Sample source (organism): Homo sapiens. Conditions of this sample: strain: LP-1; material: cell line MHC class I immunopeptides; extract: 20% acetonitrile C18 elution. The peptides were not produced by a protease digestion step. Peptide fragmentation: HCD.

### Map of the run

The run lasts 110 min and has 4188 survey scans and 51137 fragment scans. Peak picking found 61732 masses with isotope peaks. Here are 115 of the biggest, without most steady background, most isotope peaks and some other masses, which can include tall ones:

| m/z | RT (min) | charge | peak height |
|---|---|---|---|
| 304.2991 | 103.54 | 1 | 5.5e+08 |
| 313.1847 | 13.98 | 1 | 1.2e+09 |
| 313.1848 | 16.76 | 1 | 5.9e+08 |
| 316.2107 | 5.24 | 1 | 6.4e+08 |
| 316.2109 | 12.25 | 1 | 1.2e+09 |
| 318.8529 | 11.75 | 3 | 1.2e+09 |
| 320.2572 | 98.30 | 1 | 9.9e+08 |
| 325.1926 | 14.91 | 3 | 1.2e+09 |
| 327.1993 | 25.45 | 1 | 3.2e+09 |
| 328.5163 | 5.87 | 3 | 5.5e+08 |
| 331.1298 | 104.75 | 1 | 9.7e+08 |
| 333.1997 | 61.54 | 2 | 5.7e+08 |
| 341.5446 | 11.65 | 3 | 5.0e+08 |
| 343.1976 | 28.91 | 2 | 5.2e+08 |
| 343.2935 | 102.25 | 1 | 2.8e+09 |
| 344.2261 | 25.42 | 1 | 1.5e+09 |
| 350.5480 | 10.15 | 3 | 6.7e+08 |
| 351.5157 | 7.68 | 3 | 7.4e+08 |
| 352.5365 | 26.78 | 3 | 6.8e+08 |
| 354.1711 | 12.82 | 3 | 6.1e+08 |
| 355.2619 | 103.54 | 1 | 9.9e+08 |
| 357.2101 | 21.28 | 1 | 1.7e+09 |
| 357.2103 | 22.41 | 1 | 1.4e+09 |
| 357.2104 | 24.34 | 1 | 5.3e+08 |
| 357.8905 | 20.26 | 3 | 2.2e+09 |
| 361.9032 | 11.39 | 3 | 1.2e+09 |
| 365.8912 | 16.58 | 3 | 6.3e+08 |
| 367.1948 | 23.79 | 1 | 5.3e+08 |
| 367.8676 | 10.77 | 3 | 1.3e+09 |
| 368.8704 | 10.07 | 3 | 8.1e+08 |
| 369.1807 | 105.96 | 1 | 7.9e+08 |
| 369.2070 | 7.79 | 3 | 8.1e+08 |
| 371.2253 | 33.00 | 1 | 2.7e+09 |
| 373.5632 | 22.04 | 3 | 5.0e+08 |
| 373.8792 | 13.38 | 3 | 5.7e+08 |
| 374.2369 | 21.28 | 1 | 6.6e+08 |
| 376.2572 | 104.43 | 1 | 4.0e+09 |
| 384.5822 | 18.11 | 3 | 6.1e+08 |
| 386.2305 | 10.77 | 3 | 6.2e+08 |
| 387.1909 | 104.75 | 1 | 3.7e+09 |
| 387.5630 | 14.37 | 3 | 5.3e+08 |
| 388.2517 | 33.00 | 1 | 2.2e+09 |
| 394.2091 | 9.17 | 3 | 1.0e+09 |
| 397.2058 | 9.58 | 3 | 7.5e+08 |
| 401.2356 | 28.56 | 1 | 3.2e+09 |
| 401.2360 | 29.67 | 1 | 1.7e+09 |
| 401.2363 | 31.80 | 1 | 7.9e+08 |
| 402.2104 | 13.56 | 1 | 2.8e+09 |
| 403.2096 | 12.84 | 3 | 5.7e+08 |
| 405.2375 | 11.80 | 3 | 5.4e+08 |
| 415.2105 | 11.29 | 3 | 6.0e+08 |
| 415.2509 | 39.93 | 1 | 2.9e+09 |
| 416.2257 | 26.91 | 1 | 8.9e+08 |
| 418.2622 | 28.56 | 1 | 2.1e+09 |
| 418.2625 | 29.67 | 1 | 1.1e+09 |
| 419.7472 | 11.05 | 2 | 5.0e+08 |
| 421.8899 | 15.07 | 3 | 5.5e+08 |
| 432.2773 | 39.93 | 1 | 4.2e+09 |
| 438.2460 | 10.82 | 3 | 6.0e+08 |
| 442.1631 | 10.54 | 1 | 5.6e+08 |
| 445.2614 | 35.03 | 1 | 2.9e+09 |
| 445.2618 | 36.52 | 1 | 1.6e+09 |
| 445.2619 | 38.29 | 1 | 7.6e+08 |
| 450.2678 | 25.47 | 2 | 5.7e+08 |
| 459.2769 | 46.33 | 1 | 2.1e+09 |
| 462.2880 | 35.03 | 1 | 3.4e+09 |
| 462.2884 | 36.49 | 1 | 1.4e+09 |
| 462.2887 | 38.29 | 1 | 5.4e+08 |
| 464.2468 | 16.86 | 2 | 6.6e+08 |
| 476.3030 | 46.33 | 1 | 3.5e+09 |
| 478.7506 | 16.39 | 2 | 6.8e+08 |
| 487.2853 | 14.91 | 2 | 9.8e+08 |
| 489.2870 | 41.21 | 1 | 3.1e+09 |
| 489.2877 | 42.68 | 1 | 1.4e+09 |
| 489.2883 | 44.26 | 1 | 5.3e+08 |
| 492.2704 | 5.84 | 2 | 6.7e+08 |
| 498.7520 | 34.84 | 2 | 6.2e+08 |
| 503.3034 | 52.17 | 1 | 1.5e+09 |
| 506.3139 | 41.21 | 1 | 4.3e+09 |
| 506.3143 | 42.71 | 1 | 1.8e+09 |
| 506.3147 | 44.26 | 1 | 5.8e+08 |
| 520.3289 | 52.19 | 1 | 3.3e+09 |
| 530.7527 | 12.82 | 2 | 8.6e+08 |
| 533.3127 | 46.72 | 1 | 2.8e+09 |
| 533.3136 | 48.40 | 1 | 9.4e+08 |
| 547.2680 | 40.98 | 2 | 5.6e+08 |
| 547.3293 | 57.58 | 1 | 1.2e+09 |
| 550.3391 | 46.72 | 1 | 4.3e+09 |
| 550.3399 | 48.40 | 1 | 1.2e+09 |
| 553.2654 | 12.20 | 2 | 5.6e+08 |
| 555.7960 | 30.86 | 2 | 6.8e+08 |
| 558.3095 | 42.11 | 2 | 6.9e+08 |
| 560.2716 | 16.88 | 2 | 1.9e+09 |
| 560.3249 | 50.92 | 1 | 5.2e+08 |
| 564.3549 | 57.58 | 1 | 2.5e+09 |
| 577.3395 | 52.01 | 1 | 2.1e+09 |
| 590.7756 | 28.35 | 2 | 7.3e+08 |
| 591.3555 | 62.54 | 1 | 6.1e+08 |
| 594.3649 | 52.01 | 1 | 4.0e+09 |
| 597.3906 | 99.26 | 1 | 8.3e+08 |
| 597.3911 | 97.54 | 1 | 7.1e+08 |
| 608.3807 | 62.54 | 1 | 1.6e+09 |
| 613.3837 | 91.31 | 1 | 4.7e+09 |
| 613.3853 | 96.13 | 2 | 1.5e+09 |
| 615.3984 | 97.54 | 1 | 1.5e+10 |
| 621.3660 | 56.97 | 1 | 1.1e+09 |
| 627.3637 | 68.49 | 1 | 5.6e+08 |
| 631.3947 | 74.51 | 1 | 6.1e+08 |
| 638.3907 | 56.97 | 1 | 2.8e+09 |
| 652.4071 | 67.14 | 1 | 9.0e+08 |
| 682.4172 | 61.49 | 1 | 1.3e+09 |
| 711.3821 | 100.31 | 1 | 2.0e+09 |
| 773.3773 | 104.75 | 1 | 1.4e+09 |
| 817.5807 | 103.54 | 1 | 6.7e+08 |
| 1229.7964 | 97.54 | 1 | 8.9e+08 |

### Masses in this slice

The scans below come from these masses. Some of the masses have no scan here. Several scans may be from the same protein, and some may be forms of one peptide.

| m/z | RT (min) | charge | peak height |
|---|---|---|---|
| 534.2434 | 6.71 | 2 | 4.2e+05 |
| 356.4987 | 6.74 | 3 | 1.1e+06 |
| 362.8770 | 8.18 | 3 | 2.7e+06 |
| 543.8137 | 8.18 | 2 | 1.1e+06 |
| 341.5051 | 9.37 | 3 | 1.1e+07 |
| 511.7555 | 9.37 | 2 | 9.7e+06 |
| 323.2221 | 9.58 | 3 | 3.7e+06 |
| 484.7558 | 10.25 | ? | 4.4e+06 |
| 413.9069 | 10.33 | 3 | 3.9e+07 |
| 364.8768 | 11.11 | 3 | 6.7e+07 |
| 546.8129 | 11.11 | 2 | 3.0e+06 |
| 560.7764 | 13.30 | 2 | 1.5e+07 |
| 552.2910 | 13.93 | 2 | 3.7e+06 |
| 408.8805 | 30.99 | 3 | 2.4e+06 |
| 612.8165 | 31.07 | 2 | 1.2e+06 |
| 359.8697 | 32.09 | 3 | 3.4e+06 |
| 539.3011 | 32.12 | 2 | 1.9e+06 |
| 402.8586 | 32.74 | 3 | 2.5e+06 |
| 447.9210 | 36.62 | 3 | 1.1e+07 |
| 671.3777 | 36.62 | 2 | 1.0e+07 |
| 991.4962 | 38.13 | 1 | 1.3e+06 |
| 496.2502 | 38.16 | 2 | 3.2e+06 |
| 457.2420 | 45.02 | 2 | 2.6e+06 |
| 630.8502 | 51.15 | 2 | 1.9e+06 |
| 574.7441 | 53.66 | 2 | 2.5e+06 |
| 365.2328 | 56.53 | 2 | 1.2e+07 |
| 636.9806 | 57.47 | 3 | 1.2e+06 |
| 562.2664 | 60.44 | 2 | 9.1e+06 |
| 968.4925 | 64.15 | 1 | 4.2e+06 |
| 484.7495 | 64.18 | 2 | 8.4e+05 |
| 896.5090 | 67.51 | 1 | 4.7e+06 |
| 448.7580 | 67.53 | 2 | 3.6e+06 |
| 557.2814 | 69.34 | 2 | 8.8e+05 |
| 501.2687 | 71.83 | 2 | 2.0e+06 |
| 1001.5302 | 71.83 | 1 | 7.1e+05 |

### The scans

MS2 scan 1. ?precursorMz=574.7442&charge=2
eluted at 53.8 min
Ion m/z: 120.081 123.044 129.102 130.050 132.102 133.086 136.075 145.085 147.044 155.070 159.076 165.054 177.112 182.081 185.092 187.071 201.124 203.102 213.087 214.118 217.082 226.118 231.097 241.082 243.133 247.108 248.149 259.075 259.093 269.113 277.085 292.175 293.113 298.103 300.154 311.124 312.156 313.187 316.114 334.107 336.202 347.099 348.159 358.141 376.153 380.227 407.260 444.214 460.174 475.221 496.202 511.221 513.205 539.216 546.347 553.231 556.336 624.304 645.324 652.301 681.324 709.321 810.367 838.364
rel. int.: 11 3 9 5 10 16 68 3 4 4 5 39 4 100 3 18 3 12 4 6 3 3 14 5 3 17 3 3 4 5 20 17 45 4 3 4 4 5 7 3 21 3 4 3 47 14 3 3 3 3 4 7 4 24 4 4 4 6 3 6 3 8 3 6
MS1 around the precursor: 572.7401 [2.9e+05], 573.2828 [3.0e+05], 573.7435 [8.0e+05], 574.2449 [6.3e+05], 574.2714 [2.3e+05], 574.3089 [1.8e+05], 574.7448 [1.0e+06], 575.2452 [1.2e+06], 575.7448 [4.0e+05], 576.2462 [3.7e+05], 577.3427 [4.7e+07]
Assigned peaks: {"182.081": "y1", "311.124": "y2", "277.085": "b2", "376.153": "b3", "539.216": "b4", "652.301": "b5", "709.321": "b6", "838.364": "b7", "293.113": "y2-H2O", "213.087": "b2-CH4SO", "259.075": "b2-H2O", "312.156": "b3-CH4SO", "358.141": "b3-H2O", "475.221": "b4-CH4SO", "645.324": "b6-CH4SO", "348.159": "a3", "511.221": "a4", "624.304": "a5", "681.324": "a6", "810.367": "a7", "159.076": "internal-GE-CO", "187.071": "internal-GE", "231.097": "internal-EE-CO", "241.082": "internal-EE-H2O", "259.093": "internal-EE", "298.103": "internal-GEE-H2O", "300.154": "internal-LGE", "316.114": "internal-GEE", "136.075": "imm Y"}
Putative IDs:
- M(ox)EVYLGEEY | 0.99
From: ATPase PAAT (PAAT, Q9H8K7)

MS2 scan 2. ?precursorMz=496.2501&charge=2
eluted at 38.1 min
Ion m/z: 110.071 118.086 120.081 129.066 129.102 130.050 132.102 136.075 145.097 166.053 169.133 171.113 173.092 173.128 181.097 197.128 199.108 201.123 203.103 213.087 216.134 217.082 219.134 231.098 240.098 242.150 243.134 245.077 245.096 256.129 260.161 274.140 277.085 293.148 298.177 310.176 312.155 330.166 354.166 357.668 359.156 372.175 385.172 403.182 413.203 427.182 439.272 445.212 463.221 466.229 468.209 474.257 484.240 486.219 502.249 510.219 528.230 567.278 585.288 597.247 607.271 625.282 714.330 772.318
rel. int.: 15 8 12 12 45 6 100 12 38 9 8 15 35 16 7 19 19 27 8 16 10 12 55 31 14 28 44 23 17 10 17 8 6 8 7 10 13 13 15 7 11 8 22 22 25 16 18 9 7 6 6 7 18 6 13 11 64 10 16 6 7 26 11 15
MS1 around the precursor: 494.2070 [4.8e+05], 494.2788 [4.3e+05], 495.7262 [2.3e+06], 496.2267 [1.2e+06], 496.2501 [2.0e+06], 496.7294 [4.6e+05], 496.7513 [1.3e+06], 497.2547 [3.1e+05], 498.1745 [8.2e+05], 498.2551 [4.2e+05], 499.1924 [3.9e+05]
Assigned peaks: {"132.102": "y1", "260.161": "y2", "173.092": "b2", "274.140": "b3", "403.182": "b4", "502.249": "b5", "242.150": "y2-H2O", "243.134": "y2-NH3", "372.175": "y3-NH3", "256.129": "b3-H2O", "385.172": "b4-H2O", "484.240": "b5-H2O", "585.288": "b6-H2O", "714.330": "b7-H2O", "145.097": "a2", "474.257": "a5", "312.155": "internal-TEV-H2O", "330.166": "internal-TEV", "359.156": "internal-TEQ"}
Putative IDs:
- TATEVTEQL | 0.99
From: Dynein axonemal heavy chain 2 (DNAH2, Q9P225)
Further peaks fit a co-eluting peptide: TPVDDPM(ox)SL (2+), giving b2 199.108, y2 219.134, b3 298.177, b4 413.203, y4 463.221, b5 528.230, b6 625.282, b7 772.318

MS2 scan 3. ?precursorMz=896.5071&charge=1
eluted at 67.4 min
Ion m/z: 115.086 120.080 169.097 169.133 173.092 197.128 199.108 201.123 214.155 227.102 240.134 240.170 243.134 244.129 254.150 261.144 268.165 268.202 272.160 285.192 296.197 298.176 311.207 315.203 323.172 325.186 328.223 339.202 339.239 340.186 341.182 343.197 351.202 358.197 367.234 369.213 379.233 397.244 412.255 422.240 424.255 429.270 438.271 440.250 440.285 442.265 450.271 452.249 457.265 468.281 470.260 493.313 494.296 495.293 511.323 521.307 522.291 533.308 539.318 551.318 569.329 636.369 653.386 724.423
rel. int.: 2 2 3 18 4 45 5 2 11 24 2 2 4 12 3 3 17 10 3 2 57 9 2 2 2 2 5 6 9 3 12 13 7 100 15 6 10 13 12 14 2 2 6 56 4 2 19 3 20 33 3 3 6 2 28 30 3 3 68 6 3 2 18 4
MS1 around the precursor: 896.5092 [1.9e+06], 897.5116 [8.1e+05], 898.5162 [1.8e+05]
Assigned peaks: {"261.144": "y2", "358.197": "y3", "457.265": "y4", "653.386": "y6", "724.423": "y7", "173.092": "b2", "244.129": "b3", "341.182": "b4", "440.250": "b5", "539.318": "b6", "636.369": "b7", "243.134": "y2-H2O", "340.186": "y3-H2O", "323.172": "b4-H2O", "422.240": "b5-H2O", "521.307": "b6-H2O", "412.255": "a5", "511.323": "a6", "169.097": "internal-AP", "169.133": "internal-PV-CO", "197.128": "internal-PV", "199.108": "internal-PE-CO", "227.102": "internal-PE", "240.134": "internal-AAP", "268.165": "internal-APV", "296.197": "internal-PVV", "339.202": "internal-AAPV", "367.234": "internal-APVV", "522.291": "internal-PVVPE"}
Putative IDs:
- TAAPVVPEL | 0.99
From: Rho-associated protein kinase 2 (ROCK2, O75116)

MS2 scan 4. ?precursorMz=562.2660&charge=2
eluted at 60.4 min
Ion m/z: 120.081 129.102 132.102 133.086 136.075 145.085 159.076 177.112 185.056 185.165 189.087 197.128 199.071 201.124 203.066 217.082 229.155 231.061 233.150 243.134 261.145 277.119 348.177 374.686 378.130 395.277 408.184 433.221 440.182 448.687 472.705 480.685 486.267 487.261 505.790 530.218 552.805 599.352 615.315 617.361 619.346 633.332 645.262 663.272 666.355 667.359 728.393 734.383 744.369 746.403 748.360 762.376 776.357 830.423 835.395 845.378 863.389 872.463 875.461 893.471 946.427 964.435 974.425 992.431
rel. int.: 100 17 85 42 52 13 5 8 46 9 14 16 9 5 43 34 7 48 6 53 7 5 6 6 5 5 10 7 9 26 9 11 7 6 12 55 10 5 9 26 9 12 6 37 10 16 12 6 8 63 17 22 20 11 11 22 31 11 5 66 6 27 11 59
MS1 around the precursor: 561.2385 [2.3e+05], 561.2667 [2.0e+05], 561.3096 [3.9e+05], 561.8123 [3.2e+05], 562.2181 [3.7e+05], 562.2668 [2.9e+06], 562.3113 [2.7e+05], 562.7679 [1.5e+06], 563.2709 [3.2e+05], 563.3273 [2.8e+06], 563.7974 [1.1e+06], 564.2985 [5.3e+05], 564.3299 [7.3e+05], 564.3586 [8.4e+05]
Assigned peaks: {"132.102": "y1", "261.145": "y2", "348.177": "y3", "617.361": "y5", "746.403": "y6", "893.471": "y7", "231.061": "b2", "378.130": "b3", "663.272": "b5", "776.357": "b6", "863.389": "b7", "992.431": "b8", "243.134": "y2-H2O", "599.352": "y5-H2O", "728.393": "y6-H2O", "875.461": "y7-H2O", "645.262": "b5-H2O", "845.378": "b7-H2O", "974.425": "b8-H2O", "203.066": "a2", "748.360": "a6", "835.395": "a7", "964.435": "a8", "189.087": "internal-SE-CO", "199.071": "internal-SE-H2O", "201.124": "internal-IS", "217.082": "internal-SE", "277.119": "internal-FE", "433.221": "internal-FER", "486.267": "internal-ERIS", "120.081": "imm F"}
Putative IDs:
- DDFERISEL | 0.99
From: Dual specificity mitogen-activated protein kinase kinase 2 (MAP2K2, P36507)

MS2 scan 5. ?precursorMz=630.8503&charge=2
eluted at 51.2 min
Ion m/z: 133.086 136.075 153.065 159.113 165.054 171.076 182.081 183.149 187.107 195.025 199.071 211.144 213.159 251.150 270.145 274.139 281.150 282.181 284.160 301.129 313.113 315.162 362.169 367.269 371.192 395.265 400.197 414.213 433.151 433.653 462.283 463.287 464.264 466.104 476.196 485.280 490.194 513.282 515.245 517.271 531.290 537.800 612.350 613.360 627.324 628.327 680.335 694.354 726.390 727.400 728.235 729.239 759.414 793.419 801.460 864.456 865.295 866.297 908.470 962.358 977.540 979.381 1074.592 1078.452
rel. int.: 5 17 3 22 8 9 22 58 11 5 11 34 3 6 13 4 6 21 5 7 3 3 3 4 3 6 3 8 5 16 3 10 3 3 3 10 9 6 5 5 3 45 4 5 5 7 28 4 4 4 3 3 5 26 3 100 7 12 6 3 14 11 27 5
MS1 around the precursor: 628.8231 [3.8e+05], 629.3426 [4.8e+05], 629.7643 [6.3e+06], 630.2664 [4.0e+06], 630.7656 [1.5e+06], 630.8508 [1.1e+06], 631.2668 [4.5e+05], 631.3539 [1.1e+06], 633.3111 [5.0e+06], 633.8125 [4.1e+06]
Assigned peaks: {"274.139": "y3", "517.271": "y5", "680.335": "y6", "793.419": "y7", "864.456": "y8", "977.540": "y9", "1074.592": "y10", "537.800": "y10^2+", "187.107": "b2", "284.160": "b3", "485.280": "b9-H2O^2+", "159.113": "a2", "183.149": "internal-PI-CO", "211.144": "internal-PI", "282.181": "internal-PIA", "395.265": "internal-PIAI", "136.075": "imm Y"}
Putative IDs:
- SVPIAIYRSPAS | 0.99
From: Neurexin-1-beta (NRXN1, P58400)

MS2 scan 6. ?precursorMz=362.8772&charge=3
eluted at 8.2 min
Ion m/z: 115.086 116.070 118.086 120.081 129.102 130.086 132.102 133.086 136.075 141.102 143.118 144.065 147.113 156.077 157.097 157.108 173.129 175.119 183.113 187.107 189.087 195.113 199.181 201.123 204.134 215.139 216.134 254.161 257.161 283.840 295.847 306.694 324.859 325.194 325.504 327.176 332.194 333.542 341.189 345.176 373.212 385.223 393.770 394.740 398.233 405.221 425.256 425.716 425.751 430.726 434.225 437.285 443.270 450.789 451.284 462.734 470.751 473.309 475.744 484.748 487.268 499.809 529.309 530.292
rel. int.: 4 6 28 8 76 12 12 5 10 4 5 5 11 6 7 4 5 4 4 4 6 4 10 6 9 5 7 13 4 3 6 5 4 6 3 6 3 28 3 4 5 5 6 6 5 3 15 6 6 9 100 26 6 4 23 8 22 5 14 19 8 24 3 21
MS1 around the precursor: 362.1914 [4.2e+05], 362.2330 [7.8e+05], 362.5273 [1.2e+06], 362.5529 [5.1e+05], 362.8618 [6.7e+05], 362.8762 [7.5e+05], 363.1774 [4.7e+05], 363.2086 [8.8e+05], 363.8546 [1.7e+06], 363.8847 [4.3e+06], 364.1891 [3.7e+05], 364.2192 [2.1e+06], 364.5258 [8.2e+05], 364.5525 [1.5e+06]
Assigned peaks: {"147.113": "y1", "332.194": "y3", "530.292": "y5", "373.212": "y7^2+", "430.726": "y8^2+", "487.268": "y9^2+", "129.102": "y1-H2O", "130.086": "y1-NH3", "405.221": "b8-NH3^2+", "199.181": "a2"}
Putative IDs:
- ILDSKPTANK | 0.90
From: Coronin-1C (CORO1C, Q9ULV4)

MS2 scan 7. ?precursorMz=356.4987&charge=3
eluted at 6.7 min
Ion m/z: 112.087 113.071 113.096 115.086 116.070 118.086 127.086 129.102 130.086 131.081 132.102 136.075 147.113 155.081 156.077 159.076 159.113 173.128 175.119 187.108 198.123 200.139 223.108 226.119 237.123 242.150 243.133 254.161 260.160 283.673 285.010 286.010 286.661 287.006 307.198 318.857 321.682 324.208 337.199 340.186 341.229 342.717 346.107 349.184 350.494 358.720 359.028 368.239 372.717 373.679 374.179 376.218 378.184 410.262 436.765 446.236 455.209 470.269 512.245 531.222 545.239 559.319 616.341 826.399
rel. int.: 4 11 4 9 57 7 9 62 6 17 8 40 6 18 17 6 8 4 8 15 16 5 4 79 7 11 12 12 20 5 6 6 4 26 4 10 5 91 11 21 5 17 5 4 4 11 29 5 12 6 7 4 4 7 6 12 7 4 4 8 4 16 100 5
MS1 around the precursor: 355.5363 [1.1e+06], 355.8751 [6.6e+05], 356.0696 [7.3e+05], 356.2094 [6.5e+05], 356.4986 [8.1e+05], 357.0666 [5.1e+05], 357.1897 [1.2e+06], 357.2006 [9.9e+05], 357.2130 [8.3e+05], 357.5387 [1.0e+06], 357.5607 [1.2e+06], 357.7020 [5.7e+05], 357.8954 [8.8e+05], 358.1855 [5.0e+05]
Assigned peaks: {"156.077": "y1", "531.222": "y4", "373.679": "y6^2+", "455.209": "y7^2+", "159.076": "b2", "131.081": "a2", "350.494": "parent-H2O^3+", "136.075": "imm Y"}
Putative IDs:
- GTYSKIM(ox)DH | 0.90
From: Rho-associated protein kinase 2 (ROCK2, O75116)

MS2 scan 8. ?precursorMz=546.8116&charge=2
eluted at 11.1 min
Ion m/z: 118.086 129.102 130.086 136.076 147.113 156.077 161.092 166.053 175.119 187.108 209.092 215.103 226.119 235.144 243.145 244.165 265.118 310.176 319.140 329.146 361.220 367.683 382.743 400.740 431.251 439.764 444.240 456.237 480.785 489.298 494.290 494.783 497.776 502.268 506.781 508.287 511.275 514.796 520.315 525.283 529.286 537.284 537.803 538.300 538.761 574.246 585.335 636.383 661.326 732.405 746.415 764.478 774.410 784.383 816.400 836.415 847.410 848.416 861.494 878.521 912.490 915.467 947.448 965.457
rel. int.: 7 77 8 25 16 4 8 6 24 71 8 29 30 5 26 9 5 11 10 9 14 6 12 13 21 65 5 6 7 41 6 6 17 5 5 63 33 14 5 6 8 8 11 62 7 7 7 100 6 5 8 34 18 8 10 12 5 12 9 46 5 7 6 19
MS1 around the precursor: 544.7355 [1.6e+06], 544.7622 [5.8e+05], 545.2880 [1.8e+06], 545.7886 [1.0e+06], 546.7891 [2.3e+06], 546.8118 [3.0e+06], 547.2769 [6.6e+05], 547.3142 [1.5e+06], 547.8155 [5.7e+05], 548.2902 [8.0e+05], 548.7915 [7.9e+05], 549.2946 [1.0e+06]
Assigned peaks: {"175.119": "y1", "361.220": "y3", "508.287": "y4", "636.383": "y5", "764.478": "y6", "382.743": "y6^2+", "878.521": "y7", "439.764": "y7^2+", "489.298": "y8^2+", "215.103": "b2", "329.146": "b3", "585.335": "b5", "732.405": "b6", "861.494": "y7-NH3", "431.251": "y7-NH3^2+", "480.785": "y8-NH3^2+", "187.108": "a2", "537.803": "parent-H2O^2+", "538.300": "parent-NH3^2+", "243.145": "internal-NK"}
Putative IDs:
- DVNKKFSVR | 0.99
From: Vacuolar protein sorting-associated protein 26A (VPS26A, O75436)

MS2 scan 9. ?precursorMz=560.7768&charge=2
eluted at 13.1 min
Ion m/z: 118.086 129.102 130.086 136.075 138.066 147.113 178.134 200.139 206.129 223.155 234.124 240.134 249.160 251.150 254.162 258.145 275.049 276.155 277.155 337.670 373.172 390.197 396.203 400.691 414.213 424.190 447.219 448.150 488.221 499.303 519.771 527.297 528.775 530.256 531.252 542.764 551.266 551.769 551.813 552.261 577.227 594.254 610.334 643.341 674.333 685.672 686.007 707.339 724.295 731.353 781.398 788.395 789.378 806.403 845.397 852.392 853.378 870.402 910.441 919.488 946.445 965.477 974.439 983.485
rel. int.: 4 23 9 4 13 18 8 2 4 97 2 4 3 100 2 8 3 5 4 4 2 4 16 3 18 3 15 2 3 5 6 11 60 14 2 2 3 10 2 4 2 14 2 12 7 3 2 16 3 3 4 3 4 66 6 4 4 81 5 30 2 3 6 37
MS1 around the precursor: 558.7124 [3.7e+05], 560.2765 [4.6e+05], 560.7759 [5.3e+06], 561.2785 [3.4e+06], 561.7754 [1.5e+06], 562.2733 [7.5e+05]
Assigned peaks: {"147.113": "y1", "276.155": "y2", "390.197": "y3", "447.219": "y4", "594.254": "y5", "707.339": "y6", "870.402": "y7", "983.485": "y8", "251.150": "b2", "414.213": "b3", "527.297": "b4", "674.333": "b5", "337.670": "b5^2+", "731.353": "b6", "845.397": "b7", "974.439": "b8", "129.102": "y1-H2O", "130.086": "y1-NH3", "258.145": "y2-H2O", "373.172": "y3-NH3", "530.256": "y5-CH4SO", "577.227": "y5-NH3", "643.341": "y6-CH4SO", "806.403": "y7-CH4SO", "852.392": "y7-H2O", "853.378": "y7-NH3", "919.488": "y8-CH4SO", "965.477": "y8-H2O", "396.203": "b3-H2O", "610.334": "b5-CH4SO", "781.398": "b7-CH4SO", "910.441": "b8-CH4SO", "223.155": "a2", "499.303": "a4", "946.445": "a8", "528.775": "parent-CH4SO^2+", "551.769": "parent-H2O^2+", "552.261": "parent-NH3^2+", "249.160": "internal-LY-CO", "277.155": "internal-LY", "424.190": "internal-YIM(ox)", "448.150": "internal-M(ox)GNE", "136.075": "imm Y"}
Putative IDs:
- HLYIM(ox)GNEK | 0.99
From: Hepatocyte growth factor (HGF, P14210)

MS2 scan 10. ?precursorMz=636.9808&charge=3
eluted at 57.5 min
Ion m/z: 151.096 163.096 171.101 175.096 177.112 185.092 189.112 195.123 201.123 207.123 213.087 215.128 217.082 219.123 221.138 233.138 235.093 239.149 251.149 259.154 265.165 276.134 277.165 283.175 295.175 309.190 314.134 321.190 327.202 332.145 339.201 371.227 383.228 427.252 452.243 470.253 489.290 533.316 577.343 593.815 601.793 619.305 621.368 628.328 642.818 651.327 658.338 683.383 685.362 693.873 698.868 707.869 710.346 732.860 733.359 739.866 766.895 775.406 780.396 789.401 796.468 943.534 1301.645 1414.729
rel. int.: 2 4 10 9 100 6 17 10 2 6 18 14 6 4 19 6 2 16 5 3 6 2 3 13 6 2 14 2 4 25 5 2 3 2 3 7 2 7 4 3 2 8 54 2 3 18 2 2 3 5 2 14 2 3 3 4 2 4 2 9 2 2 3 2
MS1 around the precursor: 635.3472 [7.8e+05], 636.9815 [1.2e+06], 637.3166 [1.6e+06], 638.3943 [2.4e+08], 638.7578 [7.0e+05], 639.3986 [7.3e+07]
Assigned peaks: {"235.093": "y2", "332.145": "y3", "683.383": "b6", "796.468": "b7", "943.534": "b8", "593.815": "b10^2+", "1301.645": "b11", "651.327": "b11^2+", "1414.729": "b12", "707.869": "b12^2+", "789.401": "b13^2+", "217.082": "y2-H2O", "314.134": "y3-H2O", "642.818": "b11-NH3^2+", "698.868": "b12-H2O^2+", "780.396": "b13-H2O^2+"}
Putative IDs:
- VPRKSDLFQDDLYPDT | 0.99
From: Coronin-1C (CORO1C, Q9ULV4) (or a close relative)

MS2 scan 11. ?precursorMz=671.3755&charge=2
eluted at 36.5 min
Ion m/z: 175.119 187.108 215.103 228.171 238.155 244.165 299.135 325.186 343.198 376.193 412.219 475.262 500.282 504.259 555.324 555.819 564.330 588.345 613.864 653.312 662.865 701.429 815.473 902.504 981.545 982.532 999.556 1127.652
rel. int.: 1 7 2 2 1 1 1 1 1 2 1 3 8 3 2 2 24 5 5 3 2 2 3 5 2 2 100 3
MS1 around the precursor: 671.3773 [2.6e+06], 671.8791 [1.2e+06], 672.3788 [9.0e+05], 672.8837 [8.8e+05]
Assigned peaks: {"175.119": "y1", "376.193": "y3", "475.262": "y4", "588.345": "y5", "701.429": "y6", "815.473": "y7", "902.504": "y8", "999.556": "y9", "500.282": "y9^2+", "1127.652": "y10", "564.330": "y10^2+", "613.864": "y11^2+", "215.103": "b2", "343.198": "b3", "981.545": "y9-H2O", "982.532": "y9-NH3", "555.324": "y10-H2O^2+", "555.819": "y10-NH3^2+", "325.186": "b3-H2O", "187.108": "a2", "662.865": "parent-NH3^2+", "228.171": "internal-VK", "299.135": "internal-PSN", "412.219": "internal-PSNI"}
Putative IDs:
- DVKPSNILVNSR | 0.99
From: Dual specificity mitogen-activated protein kinase kinase 2 (MAP2K2, P36507) (or a close relative)

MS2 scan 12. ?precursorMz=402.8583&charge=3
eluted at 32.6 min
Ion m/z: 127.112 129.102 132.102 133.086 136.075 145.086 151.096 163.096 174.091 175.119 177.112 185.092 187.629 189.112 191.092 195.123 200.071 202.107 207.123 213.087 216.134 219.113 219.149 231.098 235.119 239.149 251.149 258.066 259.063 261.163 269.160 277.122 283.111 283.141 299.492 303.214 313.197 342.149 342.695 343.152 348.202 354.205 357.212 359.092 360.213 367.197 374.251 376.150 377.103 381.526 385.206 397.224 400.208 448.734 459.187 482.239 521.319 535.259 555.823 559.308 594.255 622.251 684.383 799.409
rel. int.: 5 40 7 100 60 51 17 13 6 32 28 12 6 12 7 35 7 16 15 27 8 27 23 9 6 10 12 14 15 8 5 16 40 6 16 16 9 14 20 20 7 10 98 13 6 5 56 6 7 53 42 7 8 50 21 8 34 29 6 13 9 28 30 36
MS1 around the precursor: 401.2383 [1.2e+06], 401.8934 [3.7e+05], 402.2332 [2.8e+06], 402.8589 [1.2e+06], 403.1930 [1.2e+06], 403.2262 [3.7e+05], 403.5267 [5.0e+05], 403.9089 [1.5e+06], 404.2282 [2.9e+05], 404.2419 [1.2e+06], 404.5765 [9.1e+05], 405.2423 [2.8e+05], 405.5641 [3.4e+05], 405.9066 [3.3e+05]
Assigned peaks: {"175.119": "y1", "303.214": "y2", "374.251": "y3", "187.629": "y3^2+", "521.319": "y4", "261.163": "y4^2+", "684.383": "y5", "342.695": "y5^2+", "799.409": "y6", "400.208": "y6^2+", "448.734": "y7^2+", "299.492": "y7^3+", "459.187": "b4-CH4SO", "622.251": "b5-CH4SO", "283.111": "a2", "381.526": "parent-CH4SO^3+", "376.150": "internal-YPD", "594.255": "internal-PDYFA", "136.075": "imm Y"}
Putative IDs:
- M(ox)YPDYFAKR | 0.99
From: NADH dehydrogenase [ubiquinone] 1 beta subcomplex subunit 9 (NDUFB9, Q9Y6M9)

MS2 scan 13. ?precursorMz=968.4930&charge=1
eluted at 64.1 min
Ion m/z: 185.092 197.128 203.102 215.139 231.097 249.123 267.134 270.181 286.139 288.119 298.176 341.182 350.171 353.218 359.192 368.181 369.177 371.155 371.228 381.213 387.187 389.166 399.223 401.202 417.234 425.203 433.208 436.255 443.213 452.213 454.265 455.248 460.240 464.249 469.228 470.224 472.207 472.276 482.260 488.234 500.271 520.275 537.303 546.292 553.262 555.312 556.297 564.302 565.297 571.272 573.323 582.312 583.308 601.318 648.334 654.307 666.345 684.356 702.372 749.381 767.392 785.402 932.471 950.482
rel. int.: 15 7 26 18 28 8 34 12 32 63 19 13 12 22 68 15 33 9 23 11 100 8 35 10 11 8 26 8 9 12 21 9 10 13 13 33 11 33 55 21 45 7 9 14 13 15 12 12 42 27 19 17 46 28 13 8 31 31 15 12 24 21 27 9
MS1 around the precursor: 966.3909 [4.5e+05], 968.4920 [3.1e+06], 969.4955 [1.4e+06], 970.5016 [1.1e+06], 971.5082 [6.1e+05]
Assigned peaks: {"267.134": "y2", "368.181": "y3", "469.228": "y4", "582.312": "y5", "231.097": "b2", "288.119": "b3", "387.187": "b4", "500.271": "b5", "601.318": "b6", "702.372": "b7", "249.123": "y2-H2O", "350.171": "y3-H2O", "564.302": "y5-H2O", "369.177": "b4-H2O", "482.260": "b5-H2O", "583.308": "b6-H2O", "684.356": "b7-H2O", "785.402": "b8-H2O", "203.102": "a2", "359.192": "a4", "472.276": "a5", "573.323": "a6", "950.482": "parent-H2O", "197.128": "internal-LT-H2O", "215.139": "internal-LT", "270.181": "internal-GVL", "286.139": "internal-EGV", "371.228": "internal-GVLT", "399.223": "internal-EGVL", "417.234": "internal-LTTT"}
Putative IDs:
- TEGVLTTTF | 0.99
From: Transcription factor IIIB 50 kDa subunit (BRF2, Q9HAW0)

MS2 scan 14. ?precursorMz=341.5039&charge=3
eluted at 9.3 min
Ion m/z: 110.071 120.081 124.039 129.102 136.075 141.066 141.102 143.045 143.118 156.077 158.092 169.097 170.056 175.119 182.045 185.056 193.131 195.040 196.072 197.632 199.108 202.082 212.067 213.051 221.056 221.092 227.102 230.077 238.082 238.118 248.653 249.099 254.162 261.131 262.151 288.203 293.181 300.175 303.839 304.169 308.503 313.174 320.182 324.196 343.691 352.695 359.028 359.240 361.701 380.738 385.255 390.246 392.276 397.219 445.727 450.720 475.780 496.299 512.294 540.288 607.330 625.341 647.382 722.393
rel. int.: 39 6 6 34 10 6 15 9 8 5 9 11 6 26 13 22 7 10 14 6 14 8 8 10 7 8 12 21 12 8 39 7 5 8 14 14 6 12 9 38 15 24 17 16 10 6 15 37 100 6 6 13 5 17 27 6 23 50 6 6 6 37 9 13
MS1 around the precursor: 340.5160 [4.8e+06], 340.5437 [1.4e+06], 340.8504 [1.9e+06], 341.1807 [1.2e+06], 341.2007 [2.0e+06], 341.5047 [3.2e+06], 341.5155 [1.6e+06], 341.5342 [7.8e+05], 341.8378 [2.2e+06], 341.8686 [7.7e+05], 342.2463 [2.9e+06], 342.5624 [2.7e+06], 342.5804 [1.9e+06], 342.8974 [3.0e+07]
Assigned peaks: {"175.119": "y1", "288.203": "y2", "359.240": "y3", "496.299": "y4", "248.653": "y4^2+", "625.341": "y5", "313.174": "y5^2+", "722.393": "y6", "361.701": "y6^2+", "397.219": "y7^2+", "230.077": "b2", "158.092": "y1-NH3", "607.330": "y5-H2O", "304.169": "y5-H2O^2+", "352.695": "y6-H2O^2+", "445.727": "y8-NH3^2+", "212.067": "b2-H2O", "213.051": "b2-NH3", "202.082": "a2", "141.102": "internal-AP-CO", "169.097": "internal-AP", "199.108": "internal-PE-CO", "227.102": "internal-PE", "110.071": "imm H"}
Putative IDs:
- DNAPEHALR | 0.99
From: Ragulator complex protein LAMTOR3 (LAMTOR3, Q9UHA4)

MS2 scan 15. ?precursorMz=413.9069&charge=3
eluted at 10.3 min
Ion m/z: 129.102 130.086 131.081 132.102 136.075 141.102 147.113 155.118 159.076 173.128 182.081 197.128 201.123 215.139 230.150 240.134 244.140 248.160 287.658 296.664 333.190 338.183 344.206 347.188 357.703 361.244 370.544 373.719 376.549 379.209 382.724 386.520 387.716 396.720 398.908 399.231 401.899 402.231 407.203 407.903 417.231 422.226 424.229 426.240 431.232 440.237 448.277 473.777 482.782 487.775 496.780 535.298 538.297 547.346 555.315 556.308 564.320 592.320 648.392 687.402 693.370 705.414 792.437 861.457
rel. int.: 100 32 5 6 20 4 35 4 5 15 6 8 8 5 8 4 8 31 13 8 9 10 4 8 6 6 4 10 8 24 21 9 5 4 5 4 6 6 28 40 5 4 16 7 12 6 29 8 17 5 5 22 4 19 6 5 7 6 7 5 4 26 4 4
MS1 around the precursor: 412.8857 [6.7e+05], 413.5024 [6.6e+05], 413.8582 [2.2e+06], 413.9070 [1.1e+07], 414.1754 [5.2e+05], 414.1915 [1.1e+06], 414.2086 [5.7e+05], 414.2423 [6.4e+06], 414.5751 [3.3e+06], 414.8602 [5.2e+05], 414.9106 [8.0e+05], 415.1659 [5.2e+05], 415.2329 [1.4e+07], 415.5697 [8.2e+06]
Assigned peaks: {"147.113": "y1", "248.160": "y2", "361.244": "y3", "448.277": "y4", "547.346": "y5", "648.392": "y6", "705.414": "y7", "244.140": "b2", "407.203": "b3", "535.298": "b4", "592.320": "b5", "296.664": "b5^2+", "693.370": "b6", "347.188": "b6^2+", "792.437": "b7", "396.720": "b7^2+", "440.237": "b8^2+", "496.780": "b9^2+", "129.102": "y1-H2O", "130.086": "y1-NH3", "230.150": "y2-H2O", "687.402": "y7-H2O", "344.206": "y7-H2O^2+", "287.658": "b5-H2O^2+", "338.183": "b6-H2O^2+", "387.716": "b7-H2O^2+", "861.457": "b8-H2O", "431.232": "b8-H2O^2+", "487.775": "b9-H2O^2+", "538.297": "b10-H2O^2+", "379.209": "a3", "407.903": "parent-H2O^3+", "131.081": "internal-GT-CO", "159.076": "internal-GT", "173.128": "internal-TV-CO", "197.128": "internal-IT-H2O", "201.123": "internal-TV", "215.139": "internal-IT", "136.075": "imm Y"}
Putative IDs:
- RSYKGTVSITK | 0.99
From: Hepatocyte growth factor (HGF, P14210)

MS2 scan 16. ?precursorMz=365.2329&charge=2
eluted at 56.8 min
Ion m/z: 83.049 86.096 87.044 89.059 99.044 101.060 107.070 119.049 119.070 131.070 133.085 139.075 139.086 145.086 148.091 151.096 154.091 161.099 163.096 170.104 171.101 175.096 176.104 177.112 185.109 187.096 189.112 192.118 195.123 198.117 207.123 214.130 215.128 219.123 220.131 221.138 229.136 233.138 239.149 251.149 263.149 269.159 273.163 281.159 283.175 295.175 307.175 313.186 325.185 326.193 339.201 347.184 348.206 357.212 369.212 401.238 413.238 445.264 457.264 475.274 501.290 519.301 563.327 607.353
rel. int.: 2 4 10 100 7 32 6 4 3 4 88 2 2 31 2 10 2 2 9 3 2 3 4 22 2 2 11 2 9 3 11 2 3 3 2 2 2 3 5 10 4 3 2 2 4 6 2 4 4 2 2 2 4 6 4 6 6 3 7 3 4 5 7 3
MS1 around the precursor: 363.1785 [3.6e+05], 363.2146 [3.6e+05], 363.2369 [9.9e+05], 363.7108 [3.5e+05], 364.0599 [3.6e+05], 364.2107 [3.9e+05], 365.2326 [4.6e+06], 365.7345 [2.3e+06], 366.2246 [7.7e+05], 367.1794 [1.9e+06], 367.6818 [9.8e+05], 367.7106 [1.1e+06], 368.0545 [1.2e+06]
Assigned peaks: none
Putative IDs: unidentified

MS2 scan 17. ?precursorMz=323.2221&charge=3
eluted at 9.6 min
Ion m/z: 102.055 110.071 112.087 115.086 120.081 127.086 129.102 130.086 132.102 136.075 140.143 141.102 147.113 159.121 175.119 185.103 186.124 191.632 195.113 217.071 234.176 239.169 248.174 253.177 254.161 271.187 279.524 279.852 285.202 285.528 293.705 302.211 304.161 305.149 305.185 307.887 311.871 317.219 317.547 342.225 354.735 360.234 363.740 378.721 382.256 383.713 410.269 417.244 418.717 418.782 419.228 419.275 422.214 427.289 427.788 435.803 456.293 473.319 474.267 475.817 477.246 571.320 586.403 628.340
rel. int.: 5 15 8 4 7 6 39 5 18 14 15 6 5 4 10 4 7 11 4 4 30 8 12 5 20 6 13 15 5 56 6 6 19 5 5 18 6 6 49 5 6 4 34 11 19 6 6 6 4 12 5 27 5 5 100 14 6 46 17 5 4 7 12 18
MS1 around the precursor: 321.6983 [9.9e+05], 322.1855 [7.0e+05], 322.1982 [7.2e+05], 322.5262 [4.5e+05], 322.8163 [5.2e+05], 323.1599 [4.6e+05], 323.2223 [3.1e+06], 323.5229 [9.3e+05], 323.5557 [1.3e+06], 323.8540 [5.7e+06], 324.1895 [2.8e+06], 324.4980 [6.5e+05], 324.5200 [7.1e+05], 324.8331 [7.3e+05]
Assigned peaks: {"132.102": "y1", "473.319": "y4", "586.403": "y5", "293.705": "y5^2+", "435.803": "y7^2+", "254.161": "b2", "382.256": "b3", "191.632": "b3^2+", "248.174": "b4^2+", "354.735": "b6^2+", "418.782": "b7^2+", "456.293": "y4-NH3", "427.289": "y7-NH3^2+", "239.169": "b4-H2O^2+", "410.269": "b7-NH3^2+", "317.219": "parent-H2O^3+", "317.547": "parent-NH3^3+", "342.225": "internal-GRK", "112.087": "imm R-NH3"}
Putative IDs:
- PRKLGRKL | 0.99
From: Transforming acidic coiled-coil-containing protein 1 (TACC1, O75410)

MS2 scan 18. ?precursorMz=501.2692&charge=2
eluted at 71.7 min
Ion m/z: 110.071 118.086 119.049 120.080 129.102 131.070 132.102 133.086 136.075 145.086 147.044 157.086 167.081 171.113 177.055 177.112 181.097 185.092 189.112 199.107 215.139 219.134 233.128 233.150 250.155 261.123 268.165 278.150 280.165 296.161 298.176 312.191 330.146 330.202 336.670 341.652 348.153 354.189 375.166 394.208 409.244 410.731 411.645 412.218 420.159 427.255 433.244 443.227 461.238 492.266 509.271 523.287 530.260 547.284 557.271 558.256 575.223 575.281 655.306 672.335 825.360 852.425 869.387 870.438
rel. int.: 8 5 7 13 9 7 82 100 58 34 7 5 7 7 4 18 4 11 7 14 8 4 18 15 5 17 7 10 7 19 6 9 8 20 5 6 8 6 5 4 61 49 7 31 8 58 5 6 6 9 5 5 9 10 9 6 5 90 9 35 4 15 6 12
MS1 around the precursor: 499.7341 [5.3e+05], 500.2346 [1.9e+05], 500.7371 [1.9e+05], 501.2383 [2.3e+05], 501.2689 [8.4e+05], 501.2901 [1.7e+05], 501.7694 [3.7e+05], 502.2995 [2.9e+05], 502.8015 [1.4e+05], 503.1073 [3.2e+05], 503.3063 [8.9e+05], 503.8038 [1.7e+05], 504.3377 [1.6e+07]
Assigned peaks: {"132.102": "y1", "233.150": "y2", "330.202": "y3", "427.255": "y4", "261.123": "b2", "348.153": "b3", "461.238": "b4", "575.281": "b5", "672.335": "b6", "870.438": "b8", "215.139": "y2-H2O", "312.191": "y3-H2O", "409.244": "y4-H2O", "523.287": "y5-H2O", "330.146": "b3-H2O", "443.227": "b4-H2O", "557.271": "b5-H2O", "558.256": "b5-NH3", "655.306": "b6-NH3", "852.425": "b8-H2O", "233.128": "a2", "433.244": "a4", "547.284": "a5", "492.266": "parent-H2O^2+", "167.081": "internal-PS-H2O", "171.113": "internal-PT-CO", "181.097": "internal-PT-H2O", "185.092": "internal-PS", "199.107": "internal-PT", "278.150": "internal-PPT-H2O", "280.165": "internal-PSI-H2O", "296.161": "internal-PPT", "298.176": "internal-PSI", "412.218": "internal-PSIN", "509.271": "internal-PSINP", "136.075": "imm Y"}
Putative IDs:
- YPSINPPTL | 0.95
From: CCR4-NOT transcription complex subunit 9 (CNOT9, Q92600)

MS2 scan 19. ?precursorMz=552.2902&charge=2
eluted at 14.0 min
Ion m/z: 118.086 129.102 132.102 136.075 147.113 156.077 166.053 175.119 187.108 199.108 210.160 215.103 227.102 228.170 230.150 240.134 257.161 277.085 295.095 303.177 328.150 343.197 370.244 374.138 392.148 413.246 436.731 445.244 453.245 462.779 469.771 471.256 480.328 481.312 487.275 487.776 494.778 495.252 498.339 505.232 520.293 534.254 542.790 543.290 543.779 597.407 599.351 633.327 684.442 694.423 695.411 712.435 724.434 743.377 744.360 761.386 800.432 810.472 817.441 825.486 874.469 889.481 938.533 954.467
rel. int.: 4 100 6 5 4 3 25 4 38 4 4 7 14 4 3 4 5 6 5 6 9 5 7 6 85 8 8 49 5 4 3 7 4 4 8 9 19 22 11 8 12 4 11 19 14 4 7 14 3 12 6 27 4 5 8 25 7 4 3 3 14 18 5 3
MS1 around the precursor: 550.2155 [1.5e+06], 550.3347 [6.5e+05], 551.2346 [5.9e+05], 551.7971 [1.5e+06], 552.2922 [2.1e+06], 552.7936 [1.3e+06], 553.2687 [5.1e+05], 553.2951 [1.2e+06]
Assigned peaks: {"166.053": "y1", "295.095": "y2", "392.148": "y3", "505.232": "y4", "633.327": "y5", "761.386": "y6", "889.481": "y7", "445.244": "y7^2+", "494.778": "y8^2+", "215.103": "b2", "343.197": "b3", "471.256": "b4", "599.351": "b5", "712.435": "b6", "938.533": "b8", "469.771": "b8^2+", "277.085": "y2-H2O", "328.150": "y3-CH4SO", "374.138": "y3-H2O", "743.377": "y6-H2O", "744.360": "y6-NH3", "825.486": "y7-CH4SO", "413.246": "y7-CH4SO^2+", "436.731": "y7-NH3^2+", "462.779": "y8-CH4SO^2+", "453.245": "b4-H2O", "694.423": "b6-H2O", "695.411": "b6-NH3", "187.108": "a2", "684.442": "a6", "520.293": "parent-CH4SO^2+", "543.290": "parent-H2O^2+", "543.779": "parent-NH3^2+", "199.108": "internal-PE-CO", "227.102": "internal-PE", "228.170": "internal-VK", "257.161": "internal-KQ", "370.244": "internal-QKI", "498.339": "internal-KQKI"}
Putative IDs:
- DVKQKIPEM(ox) | 0.99
From: Dynein axonemal heavy chain 2 (DNAH2, Q9P225)

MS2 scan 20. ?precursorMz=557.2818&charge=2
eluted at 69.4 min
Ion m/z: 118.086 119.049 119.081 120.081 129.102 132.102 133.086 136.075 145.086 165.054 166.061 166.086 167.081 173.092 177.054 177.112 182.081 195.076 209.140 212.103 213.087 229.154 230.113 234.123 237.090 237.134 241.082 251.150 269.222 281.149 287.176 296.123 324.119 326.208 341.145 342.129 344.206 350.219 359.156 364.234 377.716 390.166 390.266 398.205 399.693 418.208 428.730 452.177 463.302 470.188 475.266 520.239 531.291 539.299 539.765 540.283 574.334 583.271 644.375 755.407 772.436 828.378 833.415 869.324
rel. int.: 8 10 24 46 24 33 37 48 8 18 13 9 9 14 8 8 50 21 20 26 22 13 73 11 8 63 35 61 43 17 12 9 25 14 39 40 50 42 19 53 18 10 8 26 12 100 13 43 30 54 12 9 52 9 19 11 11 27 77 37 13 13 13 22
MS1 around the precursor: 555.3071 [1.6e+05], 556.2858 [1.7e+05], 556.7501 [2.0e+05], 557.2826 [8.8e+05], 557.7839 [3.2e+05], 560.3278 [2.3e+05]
Assigned peaks: {"182.081": "y1", "281.149": "y2", "418.208": "y3", "531.291": "y4", "644.375": "y5", "772.436": "y6", "241.082": "b2", "342.129": "b3", "470.188": "b4", "583.271": "b5", "833.415": "b7", "755.407": "y6-NH3", "428.730": "y7-NH3^2+", "324.119": "b3-H2O", "452.177": "b4-H2O", "213.087": "a2", "341.145": "internal-ETQ-H2O", "350.219": "internal-IHV", "359.156": "internal-ETQ", "364.234": "internal-LIH", "463.302": "internal-LIHV", "136.075": "imm Y"}
Putative IDs:
- (pyro)-QETQLIHVY | 0.99
From: Sorting nexin-8 (SNX8, Q9Y5X2)

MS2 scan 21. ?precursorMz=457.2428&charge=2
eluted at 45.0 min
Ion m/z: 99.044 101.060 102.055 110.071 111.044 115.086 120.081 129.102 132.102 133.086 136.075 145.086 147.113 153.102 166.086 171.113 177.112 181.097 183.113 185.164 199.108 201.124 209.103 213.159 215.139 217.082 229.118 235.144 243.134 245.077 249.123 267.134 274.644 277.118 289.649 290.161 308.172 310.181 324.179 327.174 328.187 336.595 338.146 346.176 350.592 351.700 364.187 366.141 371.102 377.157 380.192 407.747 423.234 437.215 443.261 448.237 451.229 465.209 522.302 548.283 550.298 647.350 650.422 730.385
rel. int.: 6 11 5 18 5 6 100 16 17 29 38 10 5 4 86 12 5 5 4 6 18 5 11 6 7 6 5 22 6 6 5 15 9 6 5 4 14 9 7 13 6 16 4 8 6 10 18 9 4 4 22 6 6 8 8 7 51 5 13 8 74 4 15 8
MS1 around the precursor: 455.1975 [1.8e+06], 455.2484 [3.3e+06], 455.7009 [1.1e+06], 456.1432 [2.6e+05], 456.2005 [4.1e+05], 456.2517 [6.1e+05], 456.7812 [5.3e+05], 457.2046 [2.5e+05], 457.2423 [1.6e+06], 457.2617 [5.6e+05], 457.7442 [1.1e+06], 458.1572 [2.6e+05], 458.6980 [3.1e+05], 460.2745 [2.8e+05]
Assigned peaks: {"166.086": "y1", "267.134": "y2", "364.187": "y3", "243.134": "b2", "380.192": "b3", "451.229": "b4", "550.298": "b5", "647.350": "b6", "324.179": "b6^2+", "249.123": "y2-H2O", "346.176": "y3-H2O", "327.174": "y6-H2O^2+", "730.385": "b7-H2O", "215.139": "a2", "423.234": "a4", "522.302": "a5", "448.237": "parent-H2O^2+", "171.113": "internal-AV", "181.097": "internal-PT-H2O", "199.108": "internal-PT", "209.103": "internal-HA", "308.172": "internal-HAV", "338.146": "internal-EHA", "437.215": "internal-EHAV", "102.055": "imm E", "110.071": "imm H", "120.081": "imm F"}
Putative IDs:
- LEHAVPTF | 0.99
From: KH homology domain-containing protein 4 (KHDC4, Q7Z7F0)

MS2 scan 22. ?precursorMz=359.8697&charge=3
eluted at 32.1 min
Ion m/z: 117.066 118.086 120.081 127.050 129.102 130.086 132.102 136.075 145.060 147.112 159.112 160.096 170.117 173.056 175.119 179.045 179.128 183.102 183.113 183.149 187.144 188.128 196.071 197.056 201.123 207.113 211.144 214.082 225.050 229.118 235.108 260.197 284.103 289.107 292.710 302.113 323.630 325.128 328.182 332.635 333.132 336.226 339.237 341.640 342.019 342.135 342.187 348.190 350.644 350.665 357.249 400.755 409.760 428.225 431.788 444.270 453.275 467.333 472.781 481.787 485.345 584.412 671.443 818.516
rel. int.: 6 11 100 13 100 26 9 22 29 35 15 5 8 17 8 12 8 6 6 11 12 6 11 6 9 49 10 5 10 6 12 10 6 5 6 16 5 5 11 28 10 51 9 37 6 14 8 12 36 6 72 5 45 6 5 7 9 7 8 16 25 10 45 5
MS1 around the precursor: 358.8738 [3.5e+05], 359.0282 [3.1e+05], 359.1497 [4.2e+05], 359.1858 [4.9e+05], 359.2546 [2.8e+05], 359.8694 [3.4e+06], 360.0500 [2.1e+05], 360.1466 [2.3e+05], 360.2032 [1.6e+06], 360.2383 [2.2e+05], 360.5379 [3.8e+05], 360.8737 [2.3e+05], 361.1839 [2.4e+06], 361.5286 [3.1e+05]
Assigned peaks: {"147.112": "y1", "260.197": "y2", "357.249": "y3", "179.128": "y3^2+", "485.345": "y4", "584.412": "y5", "292.710": "y5^2+", "671.443": "y6", "336.226": "y6^2+", "818.516": "y7", "409.760": "y7^2+", "453.275": "y8^2+", "481.787": "y9^2+", "173.056": "b2", "129.102": "y1-H2O", "130.086": "y1-NH3", "339.237": "y3-H2O", "467.333": "y4-H2O", "400.755": "y7-H2O^2+", "444.270": "y8-H2O^2+", "472.781": "y9-H2O^2+", "145.060": "a2", "183.149": "internal-PL-CO", "207.113": "internal-SF-CO", "211.144": "internal-PL", "235.108": "internal-SF", "120.081": "imm F"}
Putative IDs:
- DGSFSVKPLK | 0.99
From: E3 ubiquitin-protein ligase MGRN1 (MGRN1, O60291)

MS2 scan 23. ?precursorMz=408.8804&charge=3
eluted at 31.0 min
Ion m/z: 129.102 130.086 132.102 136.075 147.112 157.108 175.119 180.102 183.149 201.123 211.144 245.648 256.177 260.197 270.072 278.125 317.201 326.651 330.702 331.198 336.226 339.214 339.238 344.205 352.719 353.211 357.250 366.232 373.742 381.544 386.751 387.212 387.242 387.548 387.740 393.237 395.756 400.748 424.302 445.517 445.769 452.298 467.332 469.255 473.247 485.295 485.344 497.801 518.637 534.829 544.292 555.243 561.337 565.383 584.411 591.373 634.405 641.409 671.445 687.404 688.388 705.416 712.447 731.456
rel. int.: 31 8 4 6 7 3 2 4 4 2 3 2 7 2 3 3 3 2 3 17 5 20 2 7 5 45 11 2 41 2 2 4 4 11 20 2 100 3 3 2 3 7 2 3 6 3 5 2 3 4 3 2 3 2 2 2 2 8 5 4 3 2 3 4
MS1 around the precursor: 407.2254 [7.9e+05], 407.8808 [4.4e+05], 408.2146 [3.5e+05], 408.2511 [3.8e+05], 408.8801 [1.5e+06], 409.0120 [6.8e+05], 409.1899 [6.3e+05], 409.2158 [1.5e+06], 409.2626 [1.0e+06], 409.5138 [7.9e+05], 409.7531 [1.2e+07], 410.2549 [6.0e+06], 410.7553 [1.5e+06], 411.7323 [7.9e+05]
Relative to scan 22, this peptide measures about 147.03 Da heavier. Shared peaks include that scan's y1, y2, y3, y4, y5, y6 and y6^2+.
Assigned peaks: {"147.112": "y1", "260.197": "y2", "357.250": "y3", "485.344": "y4", "584.411": "y5", "671.445": "y6", "336.226": "y6^2+", "129.102": "y1-H2O", "130.086": "y1-NH3", "339.238": "y3-H2O", "467.332": "y4-H2O", "387.548": "parent-CH4SO^3+"}
Putative IDs:
- M(ox)DGSFSVKPLK | 0.90
From: E3 ubiquitin-protein ligase MGRN1 (MGRN1, O60291)

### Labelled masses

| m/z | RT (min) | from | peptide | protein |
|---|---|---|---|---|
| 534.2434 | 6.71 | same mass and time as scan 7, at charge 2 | GTYSKIM(ox)DH | ROCK2 |
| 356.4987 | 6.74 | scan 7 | GTYSKIM(ox)DH | ROCK2 |
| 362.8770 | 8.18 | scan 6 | ILDSKPTANK | CORO1C |
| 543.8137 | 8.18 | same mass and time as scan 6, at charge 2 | ILDSKPTANK | CORO1C |
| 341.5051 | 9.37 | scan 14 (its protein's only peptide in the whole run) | DNAPEHALR | LAMTOR3 (rests on one peptide) |
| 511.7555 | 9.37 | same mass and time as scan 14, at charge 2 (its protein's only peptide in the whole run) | DNAPEHALR | LAMTOR3 (rests on one peptide) |
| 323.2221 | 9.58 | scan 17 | PRKLGRKL | TACC1 |
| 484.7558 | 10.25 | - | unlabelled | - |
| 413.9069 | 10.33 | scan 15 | RSYKGTVSITK | HGF |
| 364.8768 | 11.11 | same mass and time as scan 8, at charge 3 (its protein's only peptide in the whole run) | DVNKKFSVR | VPS26A (rests on one peptide) |
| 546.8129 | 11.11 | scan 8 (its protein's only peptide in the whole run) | DVNKKFSVR | VPS26A (rests on one peptide) |
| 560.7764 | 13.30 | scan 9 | HLYIM(ox)GNEK | HGF |
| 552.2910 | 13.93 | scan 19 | DVKQKIPEM(ox) | DNAH2 |
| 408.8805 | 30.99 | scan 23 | M(ox)DGSFSVKPLK | MGRN1 |
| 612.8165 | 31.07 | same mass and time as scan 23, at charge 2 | M(ox)DGSFSVKPLK | MGRN1 |
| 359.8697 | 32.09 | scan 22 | DGSFSVKPLK | MGRN1 |
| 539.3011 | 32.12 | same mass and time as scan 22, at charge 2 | DGSFSVKPLK | MGRN1 |
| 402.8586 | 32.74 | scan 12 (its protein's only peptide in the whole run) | M(ox)YPDYFAKR | NDUFB9 (rests on one peptide) |
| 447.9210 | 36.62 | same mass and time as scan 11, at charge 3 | DVKPSNILVNSR | MAP2K2 (or a close relative) |
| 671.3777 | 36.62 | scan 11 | DVKPSNILVNSR | MAP2K2 (or a close relative) |
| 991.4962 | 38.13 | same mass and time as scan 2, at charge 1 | TATEVTEQL | DNAH2 |
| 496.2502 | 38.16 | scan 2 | TATEVTEQL | DNAH2 |
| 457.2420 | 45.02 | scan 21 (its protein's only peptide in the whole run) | LEHAVPTF | KHDC4 (rests on one peptide) |
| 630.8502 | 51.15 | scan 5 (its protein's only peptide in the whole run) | SVPIAIYRSPAS | NRXN1 (rests on one peptide) |
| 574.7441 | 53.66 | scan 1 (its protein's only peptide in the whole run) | M(ox)EVYLGEEY | PAAT (rests on one peptide) |
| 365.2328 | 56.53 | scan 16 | unlabelled | - |
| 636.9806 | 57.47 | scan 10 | VPRKSDLFQDDLYPDT | CORO1C (or a close relative) |
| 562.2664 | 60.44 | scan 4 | DDFERISEL | MAP2K2 |
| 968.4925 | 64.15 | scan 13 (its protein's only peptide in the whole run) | TEGVLTTTF | BRF2 (rests on one peptide) |
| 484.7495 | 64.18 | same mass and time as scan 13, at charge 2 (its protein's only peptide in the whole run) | TEGVLTTTF | BRF2 (rests on one peptide) |
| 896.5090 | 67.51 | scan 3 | TAAPVVPEL | ROCK2 |
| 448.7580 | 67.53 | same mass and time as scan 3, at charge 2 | TAAPVVPEL | ROCK2 |
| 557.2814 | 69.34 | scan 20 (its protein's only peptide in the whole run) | (pyro)-QETQLIHVY | SNX8 (rests on one peptide) |
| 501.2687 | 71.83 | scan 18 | YPSINPPTL | CNOT9 |
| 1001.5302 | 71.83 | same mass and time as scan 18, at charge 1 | YPSINPPTL | CNOT9 |

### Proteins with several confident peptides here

- Scans 2 and 19: 2 peptides of Dynein axonemal heavy chain 2 (DNAH2, Q9P225). These scans cover residues 3582-3590 and 4160-4168 of its 4427 residues.
- Scans 3 and 7: 2 peptides of Rho-associated protein kinase 2 (ROCK2, O75116). These scans cover residues 301-309 and 367-375 of its 1388 residues.
- Scans 4 and 11: 2 peptides of Dual specificity mitogen-activated protein kinase kinase 2 (MAP2K2, P36507). These scans cover residues 70-78 and 194-205 of its 400 residues. 1 of the peptides could also come from a close relative.
- Scans 6 and 10: 2 peptides of Coronin-1C (CORO1C, Q9ULV4). These scans cover residues 350-365 and 409-418 of its 474 residues. 1 of the peptides could also come from a close relative.
- Scans 9 and 15: 2 peptides of Hepatocyte growth factor (HGF, P14210). These scans cover residues 134-144 and 633-641 of its 728 residues.
- Scans 22 and 23: 2 peptides of E3 ubiquitin-protein ligase MGRN1 (MGRN1, O60291). These scans cover residues 228-238 of its 552 residues.